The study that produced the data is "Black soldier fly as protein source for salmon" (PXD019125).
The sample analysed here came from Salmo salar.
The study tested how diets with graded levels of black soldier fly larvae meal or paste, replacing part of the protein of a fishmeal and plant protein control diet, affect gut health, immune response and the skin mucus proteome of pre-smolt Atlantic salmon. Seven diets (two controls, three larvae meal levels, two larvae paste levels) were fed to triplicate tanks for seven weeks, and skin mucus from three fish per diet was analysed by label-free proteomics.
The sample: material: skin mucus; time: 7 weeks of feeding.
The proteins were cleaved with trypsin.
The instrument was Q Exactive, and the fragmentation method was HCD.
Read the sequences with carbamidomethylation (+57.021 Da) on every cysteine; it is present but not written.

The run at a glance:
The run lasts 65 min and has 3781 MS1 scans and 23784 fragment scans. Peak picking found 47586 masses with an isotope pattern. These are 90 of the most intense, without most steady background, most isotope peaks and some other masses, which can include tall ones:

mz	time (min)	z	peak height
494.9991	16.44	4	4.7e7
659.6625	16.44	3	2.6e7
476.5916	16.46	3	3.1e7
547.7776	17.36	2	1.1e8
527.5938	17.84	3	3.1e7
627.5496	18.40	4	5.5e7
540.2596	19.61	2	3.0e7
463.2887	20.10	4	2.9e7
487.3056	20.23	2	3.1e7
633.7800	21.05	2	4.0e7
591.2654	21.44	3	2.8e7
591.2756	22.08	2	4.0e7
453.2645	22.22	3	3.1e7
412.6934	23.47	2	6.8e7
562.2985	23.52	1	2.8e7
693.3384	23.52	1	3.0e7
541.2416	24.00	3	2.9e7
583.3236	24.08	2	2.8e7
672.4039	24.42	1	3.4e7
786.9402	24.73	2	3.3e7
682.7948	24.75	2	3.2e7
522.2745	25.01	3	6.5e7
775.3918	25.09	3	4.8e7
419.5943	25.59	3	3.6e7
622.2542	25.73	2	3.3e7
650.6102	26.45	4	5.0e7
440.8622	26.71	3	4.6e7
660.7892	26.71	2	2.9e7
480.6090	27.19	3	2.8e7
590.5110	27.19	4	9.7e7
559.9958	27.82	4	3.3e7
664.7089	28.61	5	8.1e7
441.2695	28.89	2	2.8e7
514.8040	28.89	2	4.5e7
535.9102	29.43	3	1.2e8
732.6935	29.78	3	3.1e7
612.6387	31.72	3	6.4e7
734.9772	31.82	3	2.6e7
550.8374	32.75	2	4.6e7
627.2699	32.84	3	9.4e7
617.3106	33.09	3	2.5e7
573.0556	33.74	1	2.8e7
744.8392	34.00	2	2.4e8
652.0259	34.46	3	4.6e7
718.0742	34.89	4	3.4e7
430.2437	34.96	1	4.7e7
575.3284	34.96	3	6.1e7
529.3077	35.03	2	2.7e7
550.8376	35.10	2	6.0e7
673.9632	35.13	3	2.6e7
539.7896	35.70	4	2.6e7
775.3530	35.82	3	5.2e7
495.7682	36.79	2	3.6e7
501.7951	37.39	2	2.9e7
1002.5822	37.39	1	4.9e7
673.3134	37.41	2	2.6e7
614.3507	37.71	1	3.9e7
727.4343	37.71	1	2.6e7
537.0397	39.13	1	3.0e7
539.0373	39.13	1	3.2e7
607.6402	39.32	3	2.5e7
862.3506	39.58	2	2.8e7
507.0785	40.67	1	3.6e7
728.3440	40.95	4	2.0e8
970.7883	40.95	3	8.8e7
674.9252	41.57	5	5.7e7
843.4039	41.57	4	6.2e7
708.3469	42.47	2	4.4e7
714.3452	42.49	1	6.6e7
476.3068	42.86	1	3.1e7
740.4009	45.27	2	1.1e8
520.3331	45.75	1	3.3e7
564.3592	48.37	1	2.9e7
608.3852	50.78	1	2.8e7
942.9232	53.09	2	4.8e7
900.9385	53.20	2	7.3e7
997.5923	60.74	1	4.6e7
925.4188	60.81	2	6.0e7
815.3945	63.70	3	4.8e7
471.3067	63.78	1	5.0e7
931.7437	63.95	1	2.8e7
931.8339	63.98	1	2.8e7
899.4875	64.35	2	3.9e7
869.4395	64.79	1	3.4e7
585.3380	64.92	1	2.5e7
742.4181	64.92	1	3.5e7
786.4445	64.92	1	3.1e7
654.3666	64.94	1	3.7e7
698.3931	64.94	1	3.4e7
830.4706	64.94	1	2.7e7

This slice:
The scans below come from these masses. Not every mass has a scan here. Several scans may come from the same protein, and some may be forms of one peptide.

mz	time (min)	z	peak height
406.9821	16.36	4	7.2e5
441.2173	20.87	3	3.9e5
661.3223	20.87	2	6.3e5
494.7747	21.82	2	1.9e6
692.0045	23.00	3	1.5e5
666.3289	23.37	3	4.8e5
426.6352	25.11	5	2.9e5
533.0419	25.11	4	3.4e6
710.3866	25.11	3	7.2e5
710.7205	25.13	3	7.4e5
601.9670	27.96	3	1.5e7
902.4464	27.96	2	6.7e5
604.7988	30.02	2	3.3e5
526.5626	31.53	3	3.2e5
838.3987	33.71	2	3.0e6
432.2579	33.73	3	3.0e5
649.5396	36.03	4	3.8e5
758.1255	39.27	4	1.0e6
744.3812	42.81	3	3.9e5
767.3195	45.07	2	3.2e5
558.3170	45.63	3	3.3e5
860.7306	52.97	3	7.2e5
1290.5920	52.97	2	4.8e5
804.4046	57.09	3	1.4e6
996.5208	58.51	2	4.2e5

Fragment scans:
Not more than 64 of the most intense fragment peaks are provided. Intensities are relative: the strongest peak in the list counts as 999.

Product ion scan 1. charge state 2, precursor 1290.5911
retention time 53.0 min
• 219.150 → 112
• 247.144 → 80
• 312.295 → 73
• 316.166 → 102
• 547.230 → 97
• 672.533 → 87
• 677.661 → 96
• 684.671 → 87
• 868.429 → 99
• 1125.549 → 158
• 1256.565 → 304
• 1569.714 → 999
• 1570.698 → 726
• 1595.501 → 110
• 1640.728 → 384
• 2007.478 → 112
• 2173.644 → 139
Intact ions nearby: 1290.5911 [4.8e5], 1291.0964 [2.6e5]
Identified fragments: 868.429 -> y7; 1125.549 -> y10 +GAE; 1256.565 -> y11 +M; 1569.714 -> y14 +PTD; 1640.728 -> y15 +A; 247.144 -> b2 +FV; 316.166 -> b3-H2O; 219.150 -> a2
Best hit: FVSISDQYAPTDMGAESQIFMSR, highly likely

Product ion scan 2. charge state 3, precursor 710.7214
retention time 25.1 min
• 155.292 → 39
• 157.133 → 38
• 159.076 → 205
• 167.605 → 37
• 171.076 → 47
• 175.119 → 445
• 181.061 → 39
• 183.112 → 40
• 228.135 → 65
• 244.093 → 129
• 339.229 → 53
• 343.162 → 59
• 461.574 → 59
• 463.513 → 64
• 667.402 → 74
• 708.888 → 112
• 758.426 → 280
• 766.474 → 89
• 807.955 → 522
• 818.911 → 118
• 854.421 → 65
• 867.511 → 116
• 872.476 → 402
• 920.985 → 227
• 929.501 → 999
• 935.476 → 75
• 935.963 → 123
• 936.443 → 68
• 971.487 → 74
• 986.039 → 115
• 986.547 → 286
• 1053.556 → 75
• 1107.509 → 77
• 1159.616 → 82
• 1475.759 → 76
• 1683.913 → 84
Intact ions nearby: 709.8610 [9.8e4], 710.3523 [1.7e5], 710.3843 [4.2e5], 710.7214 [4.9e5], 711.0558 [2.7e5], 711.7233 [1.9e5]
Identified fragments: 175.119 -> y1 +R; 667.402 -> y5; 766.474 -> y6 +V; 867.511 -> y7 +T; 1159.616 -> y9 +EY; 708.888 -> y11²⁺ +TR; 758.426 -> y12²⁺ +V; 807.955 -> y13²⁺ +V; 872.476 -> y14²⁺ +E; 929.501 -> y15²⁺ +N; 986.039 -> y16²⁺ +I; 159.076 -> b2 +SA; 920.985 -> y15-NH3²⁺; 228.135 -> int IN; 244.093 -> int NE; 343.162 -> int NEV; 986.547 -> y16²⁺+i
Best hit: SAINEVVTREYTVNIHKR isolated at M+1, almost certain

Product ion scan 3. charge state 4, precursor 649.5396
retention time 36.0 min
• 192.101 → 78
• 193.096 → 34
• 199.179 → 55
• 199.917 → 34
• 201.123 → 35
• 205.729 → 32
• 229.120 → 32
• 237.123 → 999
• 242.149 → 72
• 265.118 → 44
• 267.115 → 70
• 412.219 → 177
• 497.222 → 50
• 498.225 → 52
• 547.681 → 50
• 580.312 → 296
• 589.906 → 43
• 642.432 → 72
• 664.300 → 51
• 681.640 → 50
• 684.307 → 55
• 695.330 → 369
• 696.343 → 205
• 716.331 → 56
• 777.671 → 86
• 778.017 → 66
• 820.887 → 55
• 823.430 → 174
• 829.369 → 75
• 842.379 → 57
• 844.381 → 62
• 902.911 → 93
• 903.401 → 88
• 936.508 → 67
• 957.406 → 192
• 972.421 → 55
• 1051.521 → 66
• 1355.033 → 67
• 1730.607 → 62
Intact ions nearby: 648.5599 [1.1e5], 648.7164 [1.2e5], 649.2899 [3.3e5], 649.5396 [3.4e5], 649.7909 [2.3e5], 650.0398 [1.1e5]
Identified fragments: 580.312 -> y4; 695.330 -> y5 +D; 823.430 -> y6 +K; 412.219 -> y6²⁺; 936.508 -> y7 +I; 829.369 -> y13²⁺; 902.911 -> y14²⁺ +F; 681.640 -> y16³⁺ +TH; 265.118 -> b2 +TY; 237.123 -> a2; 201.123 -> int DI-CO; 229.120 -> int DI
Best hit: TYDATTHFETTCDDIKDIYER isolated at M+1, highly likely

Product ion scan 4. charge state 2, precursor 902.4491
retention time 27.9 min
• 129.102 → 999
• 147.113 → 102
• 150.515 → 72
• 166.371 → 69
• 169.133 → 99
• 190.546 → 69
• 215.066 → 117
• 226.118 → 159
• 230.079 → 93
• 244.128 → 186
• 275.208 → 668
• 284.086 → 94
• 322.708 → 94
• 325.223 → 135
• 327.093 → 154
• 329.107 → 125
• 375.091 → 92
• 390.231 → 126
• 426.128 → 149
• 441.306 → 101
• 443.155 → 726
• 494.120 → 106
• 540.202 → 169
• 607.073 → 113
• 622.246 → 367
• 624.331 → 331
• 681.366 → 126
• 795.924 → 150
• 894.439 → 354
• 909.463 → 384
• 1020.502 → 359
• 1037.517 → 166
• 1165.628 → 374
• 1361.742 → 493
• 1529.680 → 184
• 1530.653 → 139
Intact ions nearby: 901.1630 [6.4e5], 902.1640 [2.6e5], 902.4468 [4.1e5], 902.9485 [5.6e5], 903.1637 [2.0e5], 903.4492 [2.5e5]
Identified fragments: 147.113 -> y1 +K; 275.208 -> y2 +K; 390.231 -> y3 +D; 624.331 -> y5 +SF; 909.463 -> y8 +GVE; 1037.517 -> y9 +Q; 1165.628 -> y10 +K; 1361.742 -> y12 +PV; 681.366 -> y12²⁺; 215.066 -> b2 +[Acetyl]-GD; 329.107 -> b3 +N; 443.155 -> b4 +N; 540.202 -> b5 +P; 1529.680 -> b14; 129.102 -> y1-H2O; 1020.502 -> y9-NH3; 426.128 -> b4-NH3; 622.246 -> b6-NH3; 244.128 -> int DK; 325.223 -> int PVK
Best hit: [Acetyl]-GDNNPVKQGVESFDKK, almost certain

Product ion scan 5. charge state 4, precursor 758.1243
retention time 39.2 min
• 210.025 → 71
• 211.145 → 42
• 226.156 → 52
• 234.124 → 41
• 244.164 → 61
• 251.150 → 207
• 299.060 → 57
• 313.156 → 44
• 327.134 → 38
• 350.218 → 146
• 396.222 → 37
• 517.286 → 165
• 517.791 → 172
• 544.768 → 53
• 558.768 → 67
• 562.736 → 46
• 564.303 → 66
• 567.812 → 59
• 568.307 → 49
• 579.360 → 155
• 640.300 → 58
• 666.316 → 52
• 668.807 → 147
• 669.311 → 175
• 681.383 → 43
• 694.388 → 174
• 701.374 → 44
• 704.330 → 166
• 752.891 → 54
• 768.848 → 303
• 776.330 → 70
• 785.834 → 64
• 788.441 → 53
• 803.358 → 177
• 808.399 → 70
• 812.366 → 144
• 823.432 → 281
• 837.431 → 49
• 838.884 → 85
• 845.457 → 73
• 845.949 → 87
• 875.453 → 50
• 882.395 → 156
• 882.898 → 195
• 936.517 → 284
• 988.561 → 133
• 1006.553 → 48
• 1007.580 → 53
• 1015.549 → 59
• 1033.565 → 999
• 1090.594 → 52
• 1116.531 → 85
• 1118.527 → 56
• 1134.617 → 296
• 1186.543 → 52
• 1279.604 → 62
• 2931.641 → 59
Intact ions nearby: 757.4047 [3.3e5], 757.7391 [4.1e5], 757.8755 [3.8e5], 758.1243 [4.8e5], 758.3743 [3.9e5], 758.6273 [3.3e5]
Identified fragments: 579.360 -> y4; 694.388 -> y5 +D; 823.432 -> y6 +E; 936.517 -> y7 +L; 1033.565 -> y8 +P; 517.286 -> y8²⁺; 1134.617 -> y9 +T; 567.812 -> y9²⁺; 875.453 -> y16²⁺; 350.218 -> b3 +VLH; 1116.531 -> b9; 558.768 -> b9²⁺; 1279.604 -> b10 +Y; 640.300 -> b10²⁺; 668.807 -> b11²⁺ +G; 704.330 -> b12²⁺ +A; 768.848 -> b13²⁺ +E; 812.366 -> b14²⁺ +S; 1015.549 -> y8-H2O; 803.358 -> b14-H2O²⁺; 838.884 -> b15-H2O²⁺; 882.395 -> b16-H2O²⁺; 882.898 -> b16-NH3²⁺; 211.145 -> int PL; 251.150 -> int LH; 327.134 -> int YY; 517.791 -> y8²⁺+i; 669.311 -> b11²⁺+i
Best hit: VLHMDRNSYYGAESASITPLEDLYKR isolated at M+1, almost certain

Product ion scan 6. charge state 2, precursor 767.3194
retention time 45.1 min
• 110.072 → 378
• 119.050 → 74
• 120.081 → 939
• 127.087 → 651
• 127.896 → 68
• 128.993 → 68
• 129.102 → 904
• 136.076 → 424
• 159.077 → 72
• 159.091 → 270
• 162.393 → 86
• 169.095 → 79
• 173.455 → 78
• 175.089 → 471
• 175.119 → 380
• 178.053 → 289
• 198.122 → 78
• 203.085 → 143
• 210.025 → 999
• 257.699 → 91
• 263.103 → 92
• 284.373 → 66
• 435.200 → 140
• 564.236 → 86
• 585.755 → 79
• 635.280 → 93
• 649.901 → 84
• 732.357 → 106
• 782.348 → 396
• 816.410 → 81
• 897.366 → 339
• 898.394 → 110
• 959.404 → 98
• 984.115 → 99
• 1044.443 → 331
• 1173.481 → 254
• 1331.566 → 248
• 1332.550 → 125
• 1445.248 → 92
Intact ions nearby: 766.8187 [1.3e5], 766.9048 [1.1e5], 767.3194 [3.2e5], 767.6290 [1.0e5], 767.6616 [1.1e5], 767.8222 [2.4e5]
Identified fragments: 175.119 -> y1 +R; 435.200 -> y3 +ME; 564.236 -> y4 +E; 635.280 -> y5 +A; 782.348 -> y6 +F; 897.366 -> y7 +D; 1044.443 -> y8 +F; 1173.481 -> y9 +E; 1331.566 -> y11 +GT; 203.085 -> b2 +AM; 175.089 -> a2; 159.077 -> int GT; 263.103 -> int FD; 120.081 -> F immonium
Best hit: AMGTEFDFAEMER, almost certain

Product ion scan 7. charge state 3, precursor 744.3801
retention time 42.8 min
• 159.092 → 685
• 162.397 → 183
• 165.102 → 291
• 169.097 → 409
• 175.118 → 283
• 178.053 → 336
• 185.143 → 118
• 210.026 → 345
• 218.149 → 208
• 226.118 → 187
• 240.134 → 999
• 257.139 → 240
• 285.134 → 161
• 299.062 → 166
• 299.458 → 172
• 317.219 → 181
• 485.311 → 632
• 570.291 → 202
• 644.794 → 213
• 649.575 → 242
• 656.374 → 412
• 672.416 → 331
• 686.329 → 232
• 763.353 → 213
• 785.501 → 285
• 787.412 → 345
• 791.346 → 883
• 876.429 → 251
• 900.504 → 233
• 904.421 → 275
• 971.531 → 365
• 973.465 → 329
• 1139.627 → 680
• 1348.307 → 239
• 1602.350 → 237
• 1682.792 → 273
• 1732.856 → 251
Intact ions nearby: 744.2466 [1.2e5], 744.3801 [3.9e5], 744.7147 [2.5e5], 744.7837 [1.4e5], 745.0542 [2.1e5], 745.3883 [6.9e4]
Identified fragments: 218.149 -> y2 +AK; 317.219 -> y3 +V; 485.311 -> y5 +PA; 656.374 -> y7 +GN; 787.412 -> y8 +M; 900.504 -> y9 +I; 971.531 -> y10 +A; 1139.627 -> y12 +PA; 285.134 -> b2 +HF; 791.346 -> b7; 904.421 -> b8 +L; 973.465 -> b9-H2O; 257.139 -> a2; 763.353 -> a7; 169.097 -> int PA; 240.134 -> int PAA
Best hit: HFSTFGNLSTPAAIMGNPAVAK, almost certain

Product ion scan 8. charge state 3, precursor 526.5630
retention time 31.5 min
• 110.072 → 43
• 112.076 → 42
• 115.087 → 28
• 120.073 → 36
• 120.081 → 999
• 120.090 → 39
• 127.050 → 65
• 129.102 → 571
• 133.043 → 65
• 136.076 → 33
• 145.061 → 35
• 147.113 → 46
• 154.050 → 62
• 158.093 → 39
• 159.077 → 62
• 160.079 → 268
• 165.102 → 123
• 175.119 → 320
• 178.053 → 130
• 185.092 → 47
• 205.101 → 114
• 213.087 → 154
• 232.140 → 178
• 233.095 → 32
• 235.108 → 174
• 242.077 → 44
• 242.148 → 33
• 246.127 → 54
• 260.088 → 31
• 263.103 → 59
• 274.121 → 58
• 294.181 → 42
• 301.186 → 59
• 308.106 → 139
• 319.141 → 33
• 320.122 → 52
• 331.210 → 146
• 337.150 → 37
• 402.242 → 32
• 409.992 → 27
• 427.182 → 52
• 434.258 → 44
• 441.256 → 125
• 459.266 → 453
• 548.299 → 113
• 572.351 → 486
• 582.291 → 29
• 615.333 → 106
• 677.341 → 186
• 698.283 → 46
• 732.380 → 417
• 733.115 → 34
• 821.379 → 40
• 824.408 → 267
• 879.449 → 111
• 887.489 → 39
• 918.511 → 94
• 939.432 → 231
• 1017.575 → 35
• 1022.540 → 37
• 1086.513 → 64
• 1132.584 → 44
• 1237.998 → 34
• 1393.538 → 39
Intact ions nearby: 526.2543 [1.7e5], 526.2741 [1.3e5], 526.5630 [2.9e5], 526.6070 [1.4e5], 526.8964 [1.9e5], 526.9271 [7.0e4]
Identified fragments: 175.119 -> y1 +R; 434.258 -> y3 +MK; 548.299 -> y4 +N; 677.341 -> y5 +E; 824.408 -> y6 +F; 939.432 -> y7 +D; 1086.513 -> y8 +F; 233.095 -> b2 +MT; 158.093 -> y1-NH3; 205.101 -> a2; 242.077 -> int GSD-H2O; 260.088 -> int GSD; 120.081 -> F immonium
Best hit: MTGSDFDFENMKR, almost certain

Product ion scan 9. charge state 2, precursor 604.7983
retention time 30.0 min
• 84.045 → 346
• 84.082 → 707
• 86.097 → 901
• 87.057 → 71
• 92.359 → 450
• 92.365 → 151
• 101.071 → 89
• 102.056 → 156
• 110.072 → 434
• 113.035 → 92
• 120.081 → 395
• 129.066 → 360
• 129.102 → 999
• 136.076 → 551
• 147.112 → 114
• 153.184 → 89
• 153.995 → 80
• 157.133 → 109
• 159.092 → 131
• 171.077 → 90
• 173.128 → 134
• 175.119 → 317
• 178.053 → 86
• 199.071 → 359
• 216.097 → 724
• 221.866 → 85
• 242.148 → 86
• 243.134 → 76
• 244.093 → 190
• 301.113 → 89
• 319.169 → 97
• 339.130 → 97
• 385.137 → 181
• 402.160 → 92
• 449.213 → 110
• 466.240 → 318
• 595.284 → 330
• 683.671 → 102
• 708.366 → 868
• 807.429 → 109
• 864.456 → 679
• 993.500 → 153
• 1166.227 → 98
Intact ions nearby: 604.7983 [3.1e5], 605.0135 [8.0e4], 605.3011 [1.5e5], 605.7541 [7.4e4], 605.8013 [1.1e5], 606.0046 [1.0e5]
Identified fragments: 175.119 -> y1 +R; 319.169 -> y3 +GS; 466.240 -> y4 +F; 595.284 -> y5 +E; 708.366 -> y6 +I; 807.429 -> y7 +V; 864.456 -> y8 +G; 993.500 -> y9 +E; 216.097 -> b2 +TN; 402.160 -> b4 +EG; 449.213 -> y4-NH3; 199.071 -> b2-NH3; 385.137 -> b4-NH3; 243.134 -> int IE; 244.093 -> int NE; 301.113 -> int NEG; 84.045 -> E-H2O immonium; 86.097 -> L/I immonium; 87.057 -> N immonium; 102.056 -> E immonium; 120.081 -> F immonium
Best hit: TNEGVIEFGSR, almost certain

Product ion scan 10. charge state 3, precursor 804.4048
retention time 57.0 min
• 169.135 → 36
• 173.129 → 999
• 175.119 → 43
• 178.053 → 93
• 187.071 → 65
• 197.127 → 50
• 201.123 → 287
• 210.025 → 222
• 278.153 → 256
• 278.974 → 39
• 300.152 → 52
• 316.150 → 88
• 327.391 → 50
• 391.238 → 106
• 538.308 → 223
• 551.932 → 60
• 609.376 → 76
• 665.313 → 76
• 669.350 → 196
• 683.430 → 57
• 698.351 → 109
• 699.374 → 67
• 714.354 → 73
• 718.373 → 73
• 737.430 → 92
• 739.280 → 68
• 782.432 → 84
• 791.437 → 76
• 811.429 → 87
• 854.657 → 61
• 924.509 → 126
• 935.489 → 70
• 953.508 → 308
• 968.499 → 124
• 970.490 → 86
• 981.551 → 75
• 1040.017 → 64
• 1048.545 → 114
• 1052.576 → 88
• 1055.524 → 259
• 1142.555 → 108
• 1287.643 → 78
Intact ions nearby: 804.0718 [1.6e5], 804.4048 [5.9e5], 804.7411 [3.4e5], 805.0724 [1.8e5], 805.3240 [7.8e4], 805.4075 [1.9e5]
Identified fragments: 278.153 -> y2 +MK; 391.238 -> y3 +L; 538.308 -> y4 +F; 669.350 -> y5 +M; 782.432 -> y6 +L; 968.499 -> y8 +GE; 1055.524 -> y9 +S; 1142.555 -> y10 +S; 201.123 -> b2 +SL; 316.150 -> b3 +D; 698.351 -> b6 +PER; 811.429 -> b7 +I; 924.509 -> b8 +I; 981.551 -> b9 +G; 1052.576 -> b10 +A; 173.129 -> a2; 187.071 -> int GE; 609.376 -> int PERII
Best hit: SLDPERIIGATDSSGELMFLMK isolated at M+1, almost certain

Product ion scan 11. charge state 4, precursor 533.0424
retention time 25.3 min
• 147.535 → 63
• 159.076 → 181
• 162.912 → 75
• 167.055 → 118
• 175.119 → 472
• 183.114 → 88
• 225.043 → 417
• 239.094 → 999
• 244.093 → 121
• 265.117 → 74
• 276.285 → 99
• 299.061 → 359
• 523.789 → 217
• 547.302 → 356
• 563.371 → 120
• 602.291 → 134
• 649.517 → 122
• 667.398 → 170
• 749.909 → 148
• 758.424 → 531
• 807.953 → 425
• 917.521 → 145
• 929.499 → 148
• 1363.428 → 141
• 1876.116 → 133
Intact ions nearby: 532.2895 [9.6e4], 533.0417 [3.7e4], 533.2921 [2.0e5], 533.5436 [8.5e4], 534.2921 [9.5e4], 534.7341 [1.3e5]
Identified fragments: 175.119 -> y1 +R; 667.398 -> y5; 758.424 -> y12²⁺; 807.953 -> y13²⁺ +V; 929.499 -> y15²⁺ +NE; 159.076 -> b2 +SA; 749.909 -> y12-NH3²⁺
Best hit: SAINEVVTREYTVNIHKR, highly likely

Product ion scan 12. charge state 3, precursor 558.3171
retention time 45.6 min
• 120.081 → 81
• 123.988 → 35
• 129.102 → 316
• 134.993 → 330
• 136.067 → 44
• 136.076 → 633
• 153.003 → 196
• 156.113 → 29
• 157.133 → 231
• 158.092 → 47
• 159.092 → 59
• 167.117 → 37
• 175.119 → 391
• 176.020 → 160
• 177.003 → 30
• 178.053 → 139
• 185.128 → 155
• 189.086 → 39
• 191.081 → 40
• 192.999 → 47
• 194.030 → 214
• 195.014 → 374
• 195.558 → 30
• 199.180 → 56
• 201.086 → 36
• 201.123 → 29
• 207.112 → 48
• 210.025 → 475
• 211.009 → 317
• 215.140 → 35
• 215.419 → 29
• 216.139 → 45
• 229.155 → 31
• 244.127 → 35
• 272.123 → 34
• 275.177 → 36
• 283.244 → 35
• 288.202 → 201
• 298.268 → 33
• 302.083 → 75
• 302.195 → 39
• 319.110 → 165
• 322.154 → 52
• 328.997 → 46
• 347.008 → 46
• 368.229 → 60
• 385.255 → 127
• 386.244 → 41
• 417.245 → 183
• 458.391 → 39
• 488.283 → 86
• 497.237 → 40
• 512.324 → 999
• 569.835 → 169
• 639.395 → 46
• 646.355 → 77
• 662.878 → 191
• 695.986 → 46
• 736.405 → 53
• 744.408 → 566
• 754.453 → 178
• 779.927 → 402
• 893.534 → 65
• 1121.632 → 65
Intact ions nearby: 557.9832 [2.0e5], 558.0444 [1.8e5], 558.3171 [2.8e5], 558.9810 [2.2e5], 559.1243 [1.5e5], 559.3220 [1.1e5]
Identified fragments: 175.119 -> y1 +R; 288.202 -> y2 +I; 385.255 -> y3 +P; 754.453 -> y7; 512.324 -> y9²⁺ +IR; 569.835 -> y10²⁺ +D; 662.878 -> y11²⁺ +W; 744.408 -> y12²⁺ +Y; 779.927 -> y13²⁺ +A; 185.128 -> b2 +LA; 158.092 -> y1-NH3; 368.229 -> y3-NH3; 893.534 -> y8-NH3; 1121.632 -> y10-NH3; 167.117 -> b2-H2O; 157.133 -> a2; 136.076 -> Y immonium; 159.092 -> W immonium
Best hit: LAYWDIRGLAQPIR isolated at M+1, almost certain

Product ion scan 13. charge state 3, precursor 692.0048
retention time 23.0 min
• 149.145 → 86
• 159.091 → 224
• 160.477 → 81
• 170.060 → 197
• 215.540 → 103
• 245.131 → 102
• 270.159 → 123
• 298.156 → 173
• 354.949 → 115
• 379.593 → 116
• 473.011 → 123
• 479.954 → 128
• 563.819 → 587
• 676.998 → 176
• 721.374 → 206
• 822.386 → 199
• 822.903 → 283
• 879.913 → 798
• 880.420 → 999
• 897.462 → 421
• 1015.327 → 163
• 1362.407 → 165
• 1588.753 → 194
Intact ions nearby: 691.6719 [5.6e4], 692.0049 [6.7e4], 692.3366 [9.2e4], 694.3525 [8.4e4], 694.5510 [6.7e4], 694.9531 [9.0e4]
Identified fragments: 563.819 -> y10²⁺; 721.374 -> y13²⁺ +EAD; 879.913 -> y16²⁺ +DSD; 897.462 -> y8-NH3; 298.156 -> b2-NH3; 159.091 -> W immonium; 880.420 -> y16²⁺+i
Best hit: WKDSDEADLVPAREANTR isolated at M+1, about even

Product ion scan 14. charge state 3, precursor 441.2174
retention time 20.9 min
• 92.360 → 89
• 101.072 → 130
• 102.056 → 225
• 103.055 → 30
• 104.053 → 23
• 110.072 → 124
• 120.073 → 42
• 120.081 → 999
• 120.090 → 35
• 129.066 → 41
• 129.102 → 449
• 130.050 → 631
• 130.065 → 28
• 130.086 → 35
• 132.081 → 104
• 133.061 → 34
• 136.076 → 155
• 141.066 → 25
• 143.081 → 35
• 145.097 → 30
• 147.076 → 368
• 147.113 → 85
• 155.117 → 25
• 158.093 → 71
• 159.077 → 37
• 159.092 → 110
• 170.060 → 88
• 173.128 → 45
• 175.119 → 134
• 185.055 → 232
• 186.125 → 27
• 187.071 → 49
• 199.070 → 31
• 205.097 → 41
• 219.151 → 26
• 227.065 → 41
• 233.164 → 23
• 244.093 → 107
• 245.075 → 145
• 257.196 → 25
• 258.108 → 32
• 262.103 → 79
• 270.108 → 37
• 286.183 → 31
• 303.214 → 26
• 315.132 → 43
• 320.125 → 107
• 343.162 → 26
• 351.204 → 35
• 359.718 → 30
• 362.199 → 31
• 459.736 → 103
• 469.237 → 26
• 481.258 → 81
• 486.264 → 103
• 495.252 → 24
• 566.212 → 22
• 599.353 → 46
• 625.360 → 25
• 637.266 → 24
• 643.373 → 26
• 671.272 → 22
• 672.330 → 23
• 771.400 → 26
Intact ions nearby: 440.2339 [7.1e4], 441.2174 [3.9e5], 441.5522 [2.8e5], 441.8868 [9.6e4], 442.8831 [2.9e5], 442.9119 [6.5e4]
Identified fragments: 147.076 -> y1 +Q; 262.103 -> y2 +D; 257.196 -> b2 +KK; 129.102 -> b2²⁺; 186.125 -> b3²⁺ +N; 486.264 -> b4 +D; 599.353 -> b5 +I; 459.736 -> b8²⁺ +FGD; 495.252 -> b9²⁺ +A; 129.066 -> y1-H2O; 130.050 -> y1-NH3; 244.093 -> y2-H2O; 245.075 -> y2-NH3; 315.132 -> y3-H2O; 469.237 -> b4-NH3; 143.081 -> int AA; 159.077 -> int DA-CO; 187.071 -> int DA; 205.097 -> int FG; 258.108 -> int DAA; 320.125 -> int FGD; 343.162 -> int NDI; 101.072 -> Q immonium; 120.081 -> F immonium
Best hit: KKNDIFGDAADQ, almost certain

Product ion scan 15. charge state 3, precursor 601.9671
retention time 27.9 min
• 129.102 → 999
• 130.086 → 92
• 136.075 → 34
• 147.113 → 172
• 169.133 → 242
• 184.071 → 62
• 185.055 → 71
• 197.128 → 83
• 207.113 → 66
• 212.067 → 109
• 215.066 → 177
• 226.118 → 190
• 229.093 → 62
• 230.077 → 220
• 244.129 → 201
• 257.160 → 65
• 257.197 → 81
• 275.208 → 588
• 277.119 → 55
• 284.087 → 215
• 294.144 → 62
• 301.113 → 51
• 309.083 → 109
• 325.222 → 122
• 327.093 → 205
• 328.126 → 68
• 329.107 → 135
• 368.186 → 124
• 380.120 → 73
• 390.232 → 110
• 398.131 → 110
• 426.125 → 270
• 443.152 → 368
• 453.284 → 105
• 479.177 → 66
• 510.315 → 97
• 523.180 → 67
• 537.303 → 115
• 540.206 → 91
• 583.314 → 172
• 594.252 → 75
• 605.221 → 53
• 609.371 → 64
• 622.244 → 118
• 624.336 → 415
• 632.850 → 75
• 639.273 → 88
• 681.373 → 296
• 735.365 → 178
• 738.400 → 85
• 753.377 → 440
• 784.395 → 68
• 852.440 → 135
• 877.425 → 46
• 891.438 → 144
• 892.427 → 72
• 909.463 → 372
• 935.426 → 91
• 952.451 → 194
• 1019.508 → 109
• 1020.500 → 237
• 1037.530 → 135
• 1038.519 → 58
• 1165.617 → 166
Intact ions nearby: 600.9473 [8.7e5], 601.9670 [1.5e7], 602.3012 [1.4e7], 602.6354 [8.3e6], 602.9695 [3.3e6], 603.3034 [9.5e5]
The same neutral mass as scan 4, in a different charge state and at about the same time. Recurring here: scan 4's y1, y2, y3, y5, y8, y9, y10 and y12²⁺.
Identified fragments: 147.113 -> y1 +K; 275.208 -> y2 +K; 390.232 -> y3 +D; 537.303 -> y4 +F; 624.336 -> y5 +S; 753.377 -> y6 +E; 852.440 -> y7 +V; 909.463 -> y8 +G; 1037.530 -> y9 +Q; 1165.617 -> y10 +K; 583.314 -> y10²⁺; 632.850 -> y11²⁺ +V; 681.373 -> y12²⁺ +P; 738.400 -> y13²⁺ +N; 215.066 -> b2 +[Acetyl]-GD; 329.107 -> b3 +N; 443.152 -> b4 +N; 540.206 -> b5 +P; 639.273 -> b6 +V; 952.451 -> b9 +KQG; 129.102 -> y1-H2O; 130.086 -> y1-NH3; 257.197 -> y2-H2O; 735.365 -> y6-H2O; 368.186 -> y6-H2O²⁺; 892.427 -> y8-NH3; 1019.508 -> y9-H2O; 1020.500 -> y9-NH3; 426.125 -> b4-NH3; 523.180 -> b5-NH3; 622.244 -> b6-NH3; 877.425 -> b8-H2O; 935.426 -> b9-NH3; 301.113 -> a3; 169.133 -> int PV-CO; 197.128 -> int PV; 229.093 -> int NN; 230.077 -> int DN; 244.129 -> int DK; 257.160 -> int KQ; 325.222 -> int PVK; 453.284 -> int PVKQ; 479.177 -> int ESFD; 609.371 -> int PVKQGV
Best hit: [Acetyl]-GDNNPVKQGVESFDKK, almost certain

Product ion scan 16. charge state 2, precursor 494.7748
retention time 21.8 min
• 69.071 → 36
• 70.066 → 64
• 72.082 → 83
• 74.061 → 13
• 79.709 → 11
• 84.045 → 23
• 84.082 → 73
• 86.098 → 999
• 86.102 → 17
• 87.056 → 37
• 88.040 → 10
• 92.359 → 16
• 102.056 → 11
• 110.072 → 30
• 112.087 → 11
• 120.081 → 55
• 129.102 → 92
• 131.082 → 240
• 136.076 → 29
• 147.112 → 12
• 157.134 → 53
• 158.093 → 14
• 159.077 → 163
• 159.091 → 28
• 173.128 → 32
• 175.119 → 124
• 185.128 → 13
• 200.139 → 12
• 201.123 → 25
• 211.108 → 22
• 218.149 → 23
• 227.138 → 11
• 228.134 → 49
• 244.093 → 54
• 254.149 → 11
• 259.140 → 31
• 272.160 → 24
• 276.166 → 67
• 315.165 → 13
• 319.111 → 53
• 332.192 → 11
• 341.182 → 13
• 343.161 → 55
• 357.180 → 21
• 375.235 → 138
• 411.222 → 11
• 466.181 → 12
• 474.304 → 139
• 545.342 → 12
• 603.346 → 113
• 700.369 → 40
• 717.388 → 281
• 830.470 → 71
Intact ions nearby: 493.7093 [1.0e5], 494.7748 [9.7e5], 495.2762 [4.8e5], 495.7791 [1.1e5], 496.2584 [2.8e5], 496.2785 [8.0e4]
Identified fragments: 175.119 -> y1 +R; 276.166 -> y2 +T; 375.235 -> y3 +V; 474.304 -> y4 +V; 603.346 -> y5 +E; 717.388 -> y6 +N; 830.470 -> y7 +I; 159.077 -> b2 +SA; 272.160 -> b3 +I; 158.093 -> y1-NH3; 259.140 -> y2-NH3; 700.369 -> y6-NH3; 254.149 -> b3-H2O; 131.082 -> a2; 157.134 -> int AI-CO; 173.128 -> int VT-CO; 185.128 -> int AI; 200.139 -> int IN-CO; 201.123 -> int VT; 228.134 -> int IN; 244.093 -> int NE; 343.161 -> int NEV; 72.082 -> V immonium; 84.045 -> E-H2O immonium; 86.098 -> L/I immonium; 87.056 -> N immonium; 102.056 -> E immonium; 112.087 -> R-NH3 immonium
Best hit: SAINEVVTR, almost certain

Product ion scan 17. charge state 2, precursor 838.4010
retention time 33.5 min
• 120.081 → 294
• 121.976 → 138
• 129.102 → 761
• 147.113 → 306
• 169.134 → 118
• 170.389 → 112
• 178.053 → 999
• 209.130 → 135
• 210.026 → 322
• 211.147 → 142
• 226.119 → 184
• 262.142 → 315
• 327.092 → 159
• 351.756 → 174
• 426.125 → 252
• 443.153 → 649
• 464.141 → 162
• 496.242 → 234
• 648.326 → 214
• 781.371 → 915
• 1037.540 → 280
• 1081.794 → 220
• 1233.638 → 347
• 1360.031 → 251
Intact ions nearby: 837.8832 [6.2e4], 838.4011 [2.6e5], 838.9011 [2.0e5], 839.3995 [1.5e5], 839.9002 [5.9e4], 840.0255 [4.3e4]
Compared with scan 15, the neutral mass is about 128.09 Da lighter. Shared peaks include that scan's b4 and y1. Moved by the same mass: that scan's y3 to 262.142 (y2 here), y5 to 496.242 (y4 here), y8 to 781.371 (y7 here), y10 to 1037.540 (y9 here).
Identified fragments: 147.113 -> y1 +K; 262.142 -> y2 +D; 496.242 -> y4 +SF; 781.371 -> y7 +GVE; 1037.540 -> y9 +KQ; 1233.638 -> y11 +PV; 443.153 -> b4; 129.102 -> y1-H2O; 426.125 -> b4-NH3; 120.081 -> F immonium
Best hit: [Acetyl]-GDNNPVKQGVESFDK, highly likely

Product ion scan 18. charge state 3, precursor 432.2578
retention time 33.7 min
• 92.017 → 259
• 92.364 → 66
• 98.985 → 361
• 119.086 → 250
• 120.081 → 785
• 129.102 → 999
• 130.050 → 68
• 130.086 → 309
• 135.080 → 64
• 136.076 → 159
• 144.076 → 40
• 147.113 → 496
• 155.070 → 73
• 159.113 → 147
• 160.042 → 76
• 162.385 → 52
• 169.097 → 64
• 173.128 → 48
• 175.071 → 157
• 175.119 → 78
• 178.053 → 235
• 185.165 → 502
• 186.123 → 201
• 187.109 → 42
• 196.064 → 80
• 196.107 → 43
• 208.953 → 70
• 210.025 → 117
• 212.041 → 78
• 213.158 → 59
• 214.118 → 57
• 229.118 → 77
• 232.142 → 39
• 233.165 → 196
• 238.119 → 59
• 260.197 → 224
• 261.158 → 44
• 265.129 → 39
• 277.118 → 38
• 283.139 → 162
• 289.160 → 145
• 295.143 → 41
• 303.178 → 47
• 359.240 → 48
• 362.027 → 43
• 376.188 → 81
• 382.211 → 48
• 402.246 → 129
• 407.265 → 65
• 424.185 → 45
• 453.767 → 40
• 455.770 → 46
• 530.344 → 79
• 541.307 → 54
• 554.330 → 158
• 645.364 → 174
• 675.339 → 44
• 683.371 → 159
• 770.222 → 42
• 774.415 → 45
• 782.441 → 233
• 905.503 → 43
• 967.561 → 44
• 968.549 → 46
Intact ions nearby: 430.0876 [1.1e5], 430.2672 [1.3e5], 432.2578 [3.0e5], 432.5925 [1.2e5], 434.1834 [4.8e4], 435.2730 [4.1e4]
Identified fragments: 147.113 -> y1 +K; 260.197 -> y2 +L; 407.265 -> y3 +F; 554.330 -> y4 +F; 683.371 -> y5 +E; 782.441 -> y6 +V; 455.770 -> y7²⁺ +K; 967.561 -> y8 +G; 541.307 -> y9²⁺ +N; 213.158 -> b2 +IV; 129.102 -> y1-H2O; 130.086 -> y1-NH3; 185.165 -> a2; 376.188 -> int VEF; 424.185 -> int EFF; 120.081 -> F immonium
Best hit: IVNGKVEFFLK isolated at M+1, almost certain

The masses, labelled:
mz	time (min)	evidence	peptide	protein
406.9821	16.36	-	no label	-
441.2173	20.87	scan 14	KKNDIFGDAADQ	Rab GDP dissociation inhibitor (A0A1S3SGW5)
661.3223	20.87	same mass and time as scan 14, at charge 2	KKNDIFGDAADQ	Rab GDP dissociation inhibitor (A0A1S3SGW5)
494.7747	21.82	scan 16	SAINEVVTR	RL31
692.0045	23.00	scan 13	WKDSDEADLVPAREANTR isolated at M+1 (uncertain)	cbx3, if the peptide is right
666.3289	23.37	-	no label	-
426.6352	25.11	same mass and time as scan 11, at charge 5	SAINEVVTREYTVNIHKR	RL31
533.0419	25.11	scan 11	SAINEVVTREYTVNIHKR	RL31
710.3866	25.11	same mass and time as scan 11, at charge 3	SAINEVVTREYTVNIHKR	RL31
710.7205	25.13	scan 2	SAINEVVTREYTVNIHKR isolated at M+1	RL31
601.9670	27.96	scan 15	[Acetyl]-GDNNPVKQGVESFDKK	TYBA
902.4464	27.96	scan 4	[Acetyl]-GDNNPVKQGVESFDKK	TYBA
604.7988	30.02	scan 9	TNEGVIEFGSR	Serine/arginine-rich splicing factor 6 (A0A1S3MD31)
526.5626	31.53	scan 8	MTGSDFDFENMKR	a variant or close relative of Rab GDP dissociation inhibitor (A0A1S3SGW5)
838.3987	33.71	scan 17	[Acetyl]-GDNNPVKQGVESFDK	TYBA
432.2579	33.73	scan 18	IVNGKVEFFLK isolated at M+1	cbx3
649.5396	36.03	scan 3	TYDATTHFETTCDDIKDIYER isolated at M+1	a variant or close relative of Rab GDP dissociation inhibitor (A0A1S3SGW5)
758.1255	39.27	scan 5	VLHMDRNSYYGAESASITPLEDLYKR isolated at M+1	Rab GDP dissociation inhibitor (A0A1S3SGW5)
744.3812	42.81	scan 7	HFSTFGNLSTPAAIMGNPAVAK	hbb (or a close relative)
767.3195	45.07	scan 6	AMGTEFDFAEMER	a variant or close relative of Rab GDP dissociation inhibitor (A0A1S3SGW5)
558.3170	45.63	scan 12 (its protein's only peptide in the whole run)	LAYWDIRGLAQPIR isolated at M+1	gstm.1 (rests on one peptide)
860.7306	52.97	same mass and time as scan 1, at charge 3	FVSISDQYAPTDMGAESQIFMSR	Rab GDP dissociation inhibitor (A0A1S3SGW5)
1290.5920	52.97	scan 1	FVSISDQYAPTDMGAESQIFMSR	Rab GDP dissociation inhibitor (A0A1S3SGW5)
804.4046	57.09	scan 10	SLDPERIIGATDSSGELMFLMK isolated at M+1	cbx3
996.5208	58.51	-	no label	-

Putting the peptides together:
- Scans 1, 3, 5, 6, 8 and 14: 6 peptides of Rab GDP dissociation inhibitor (LOC106609353, A0A1S3SGW5) or of its close relatives.
- Scans 2, 11 and 16: 2 peptides of Large ribosomal subunit protein eL31 (RL31, C0H7F9). These scans cover residues 104-121 of its 214 residues.
- Scans 4, 15 and 17: 2 peptides of Thymosin beta (TYBA, B9EPG7). These scans cover residues 2-17 of its 47 residues.
- Scans 10 and 18: 2 peptides of Chromobox protein homolog 3 isoform X1 (cbx3, A0A1S3M5R0). These scans cover residues 53-63 and 135-156 of its 198 residues. Scan 13 may belong here too.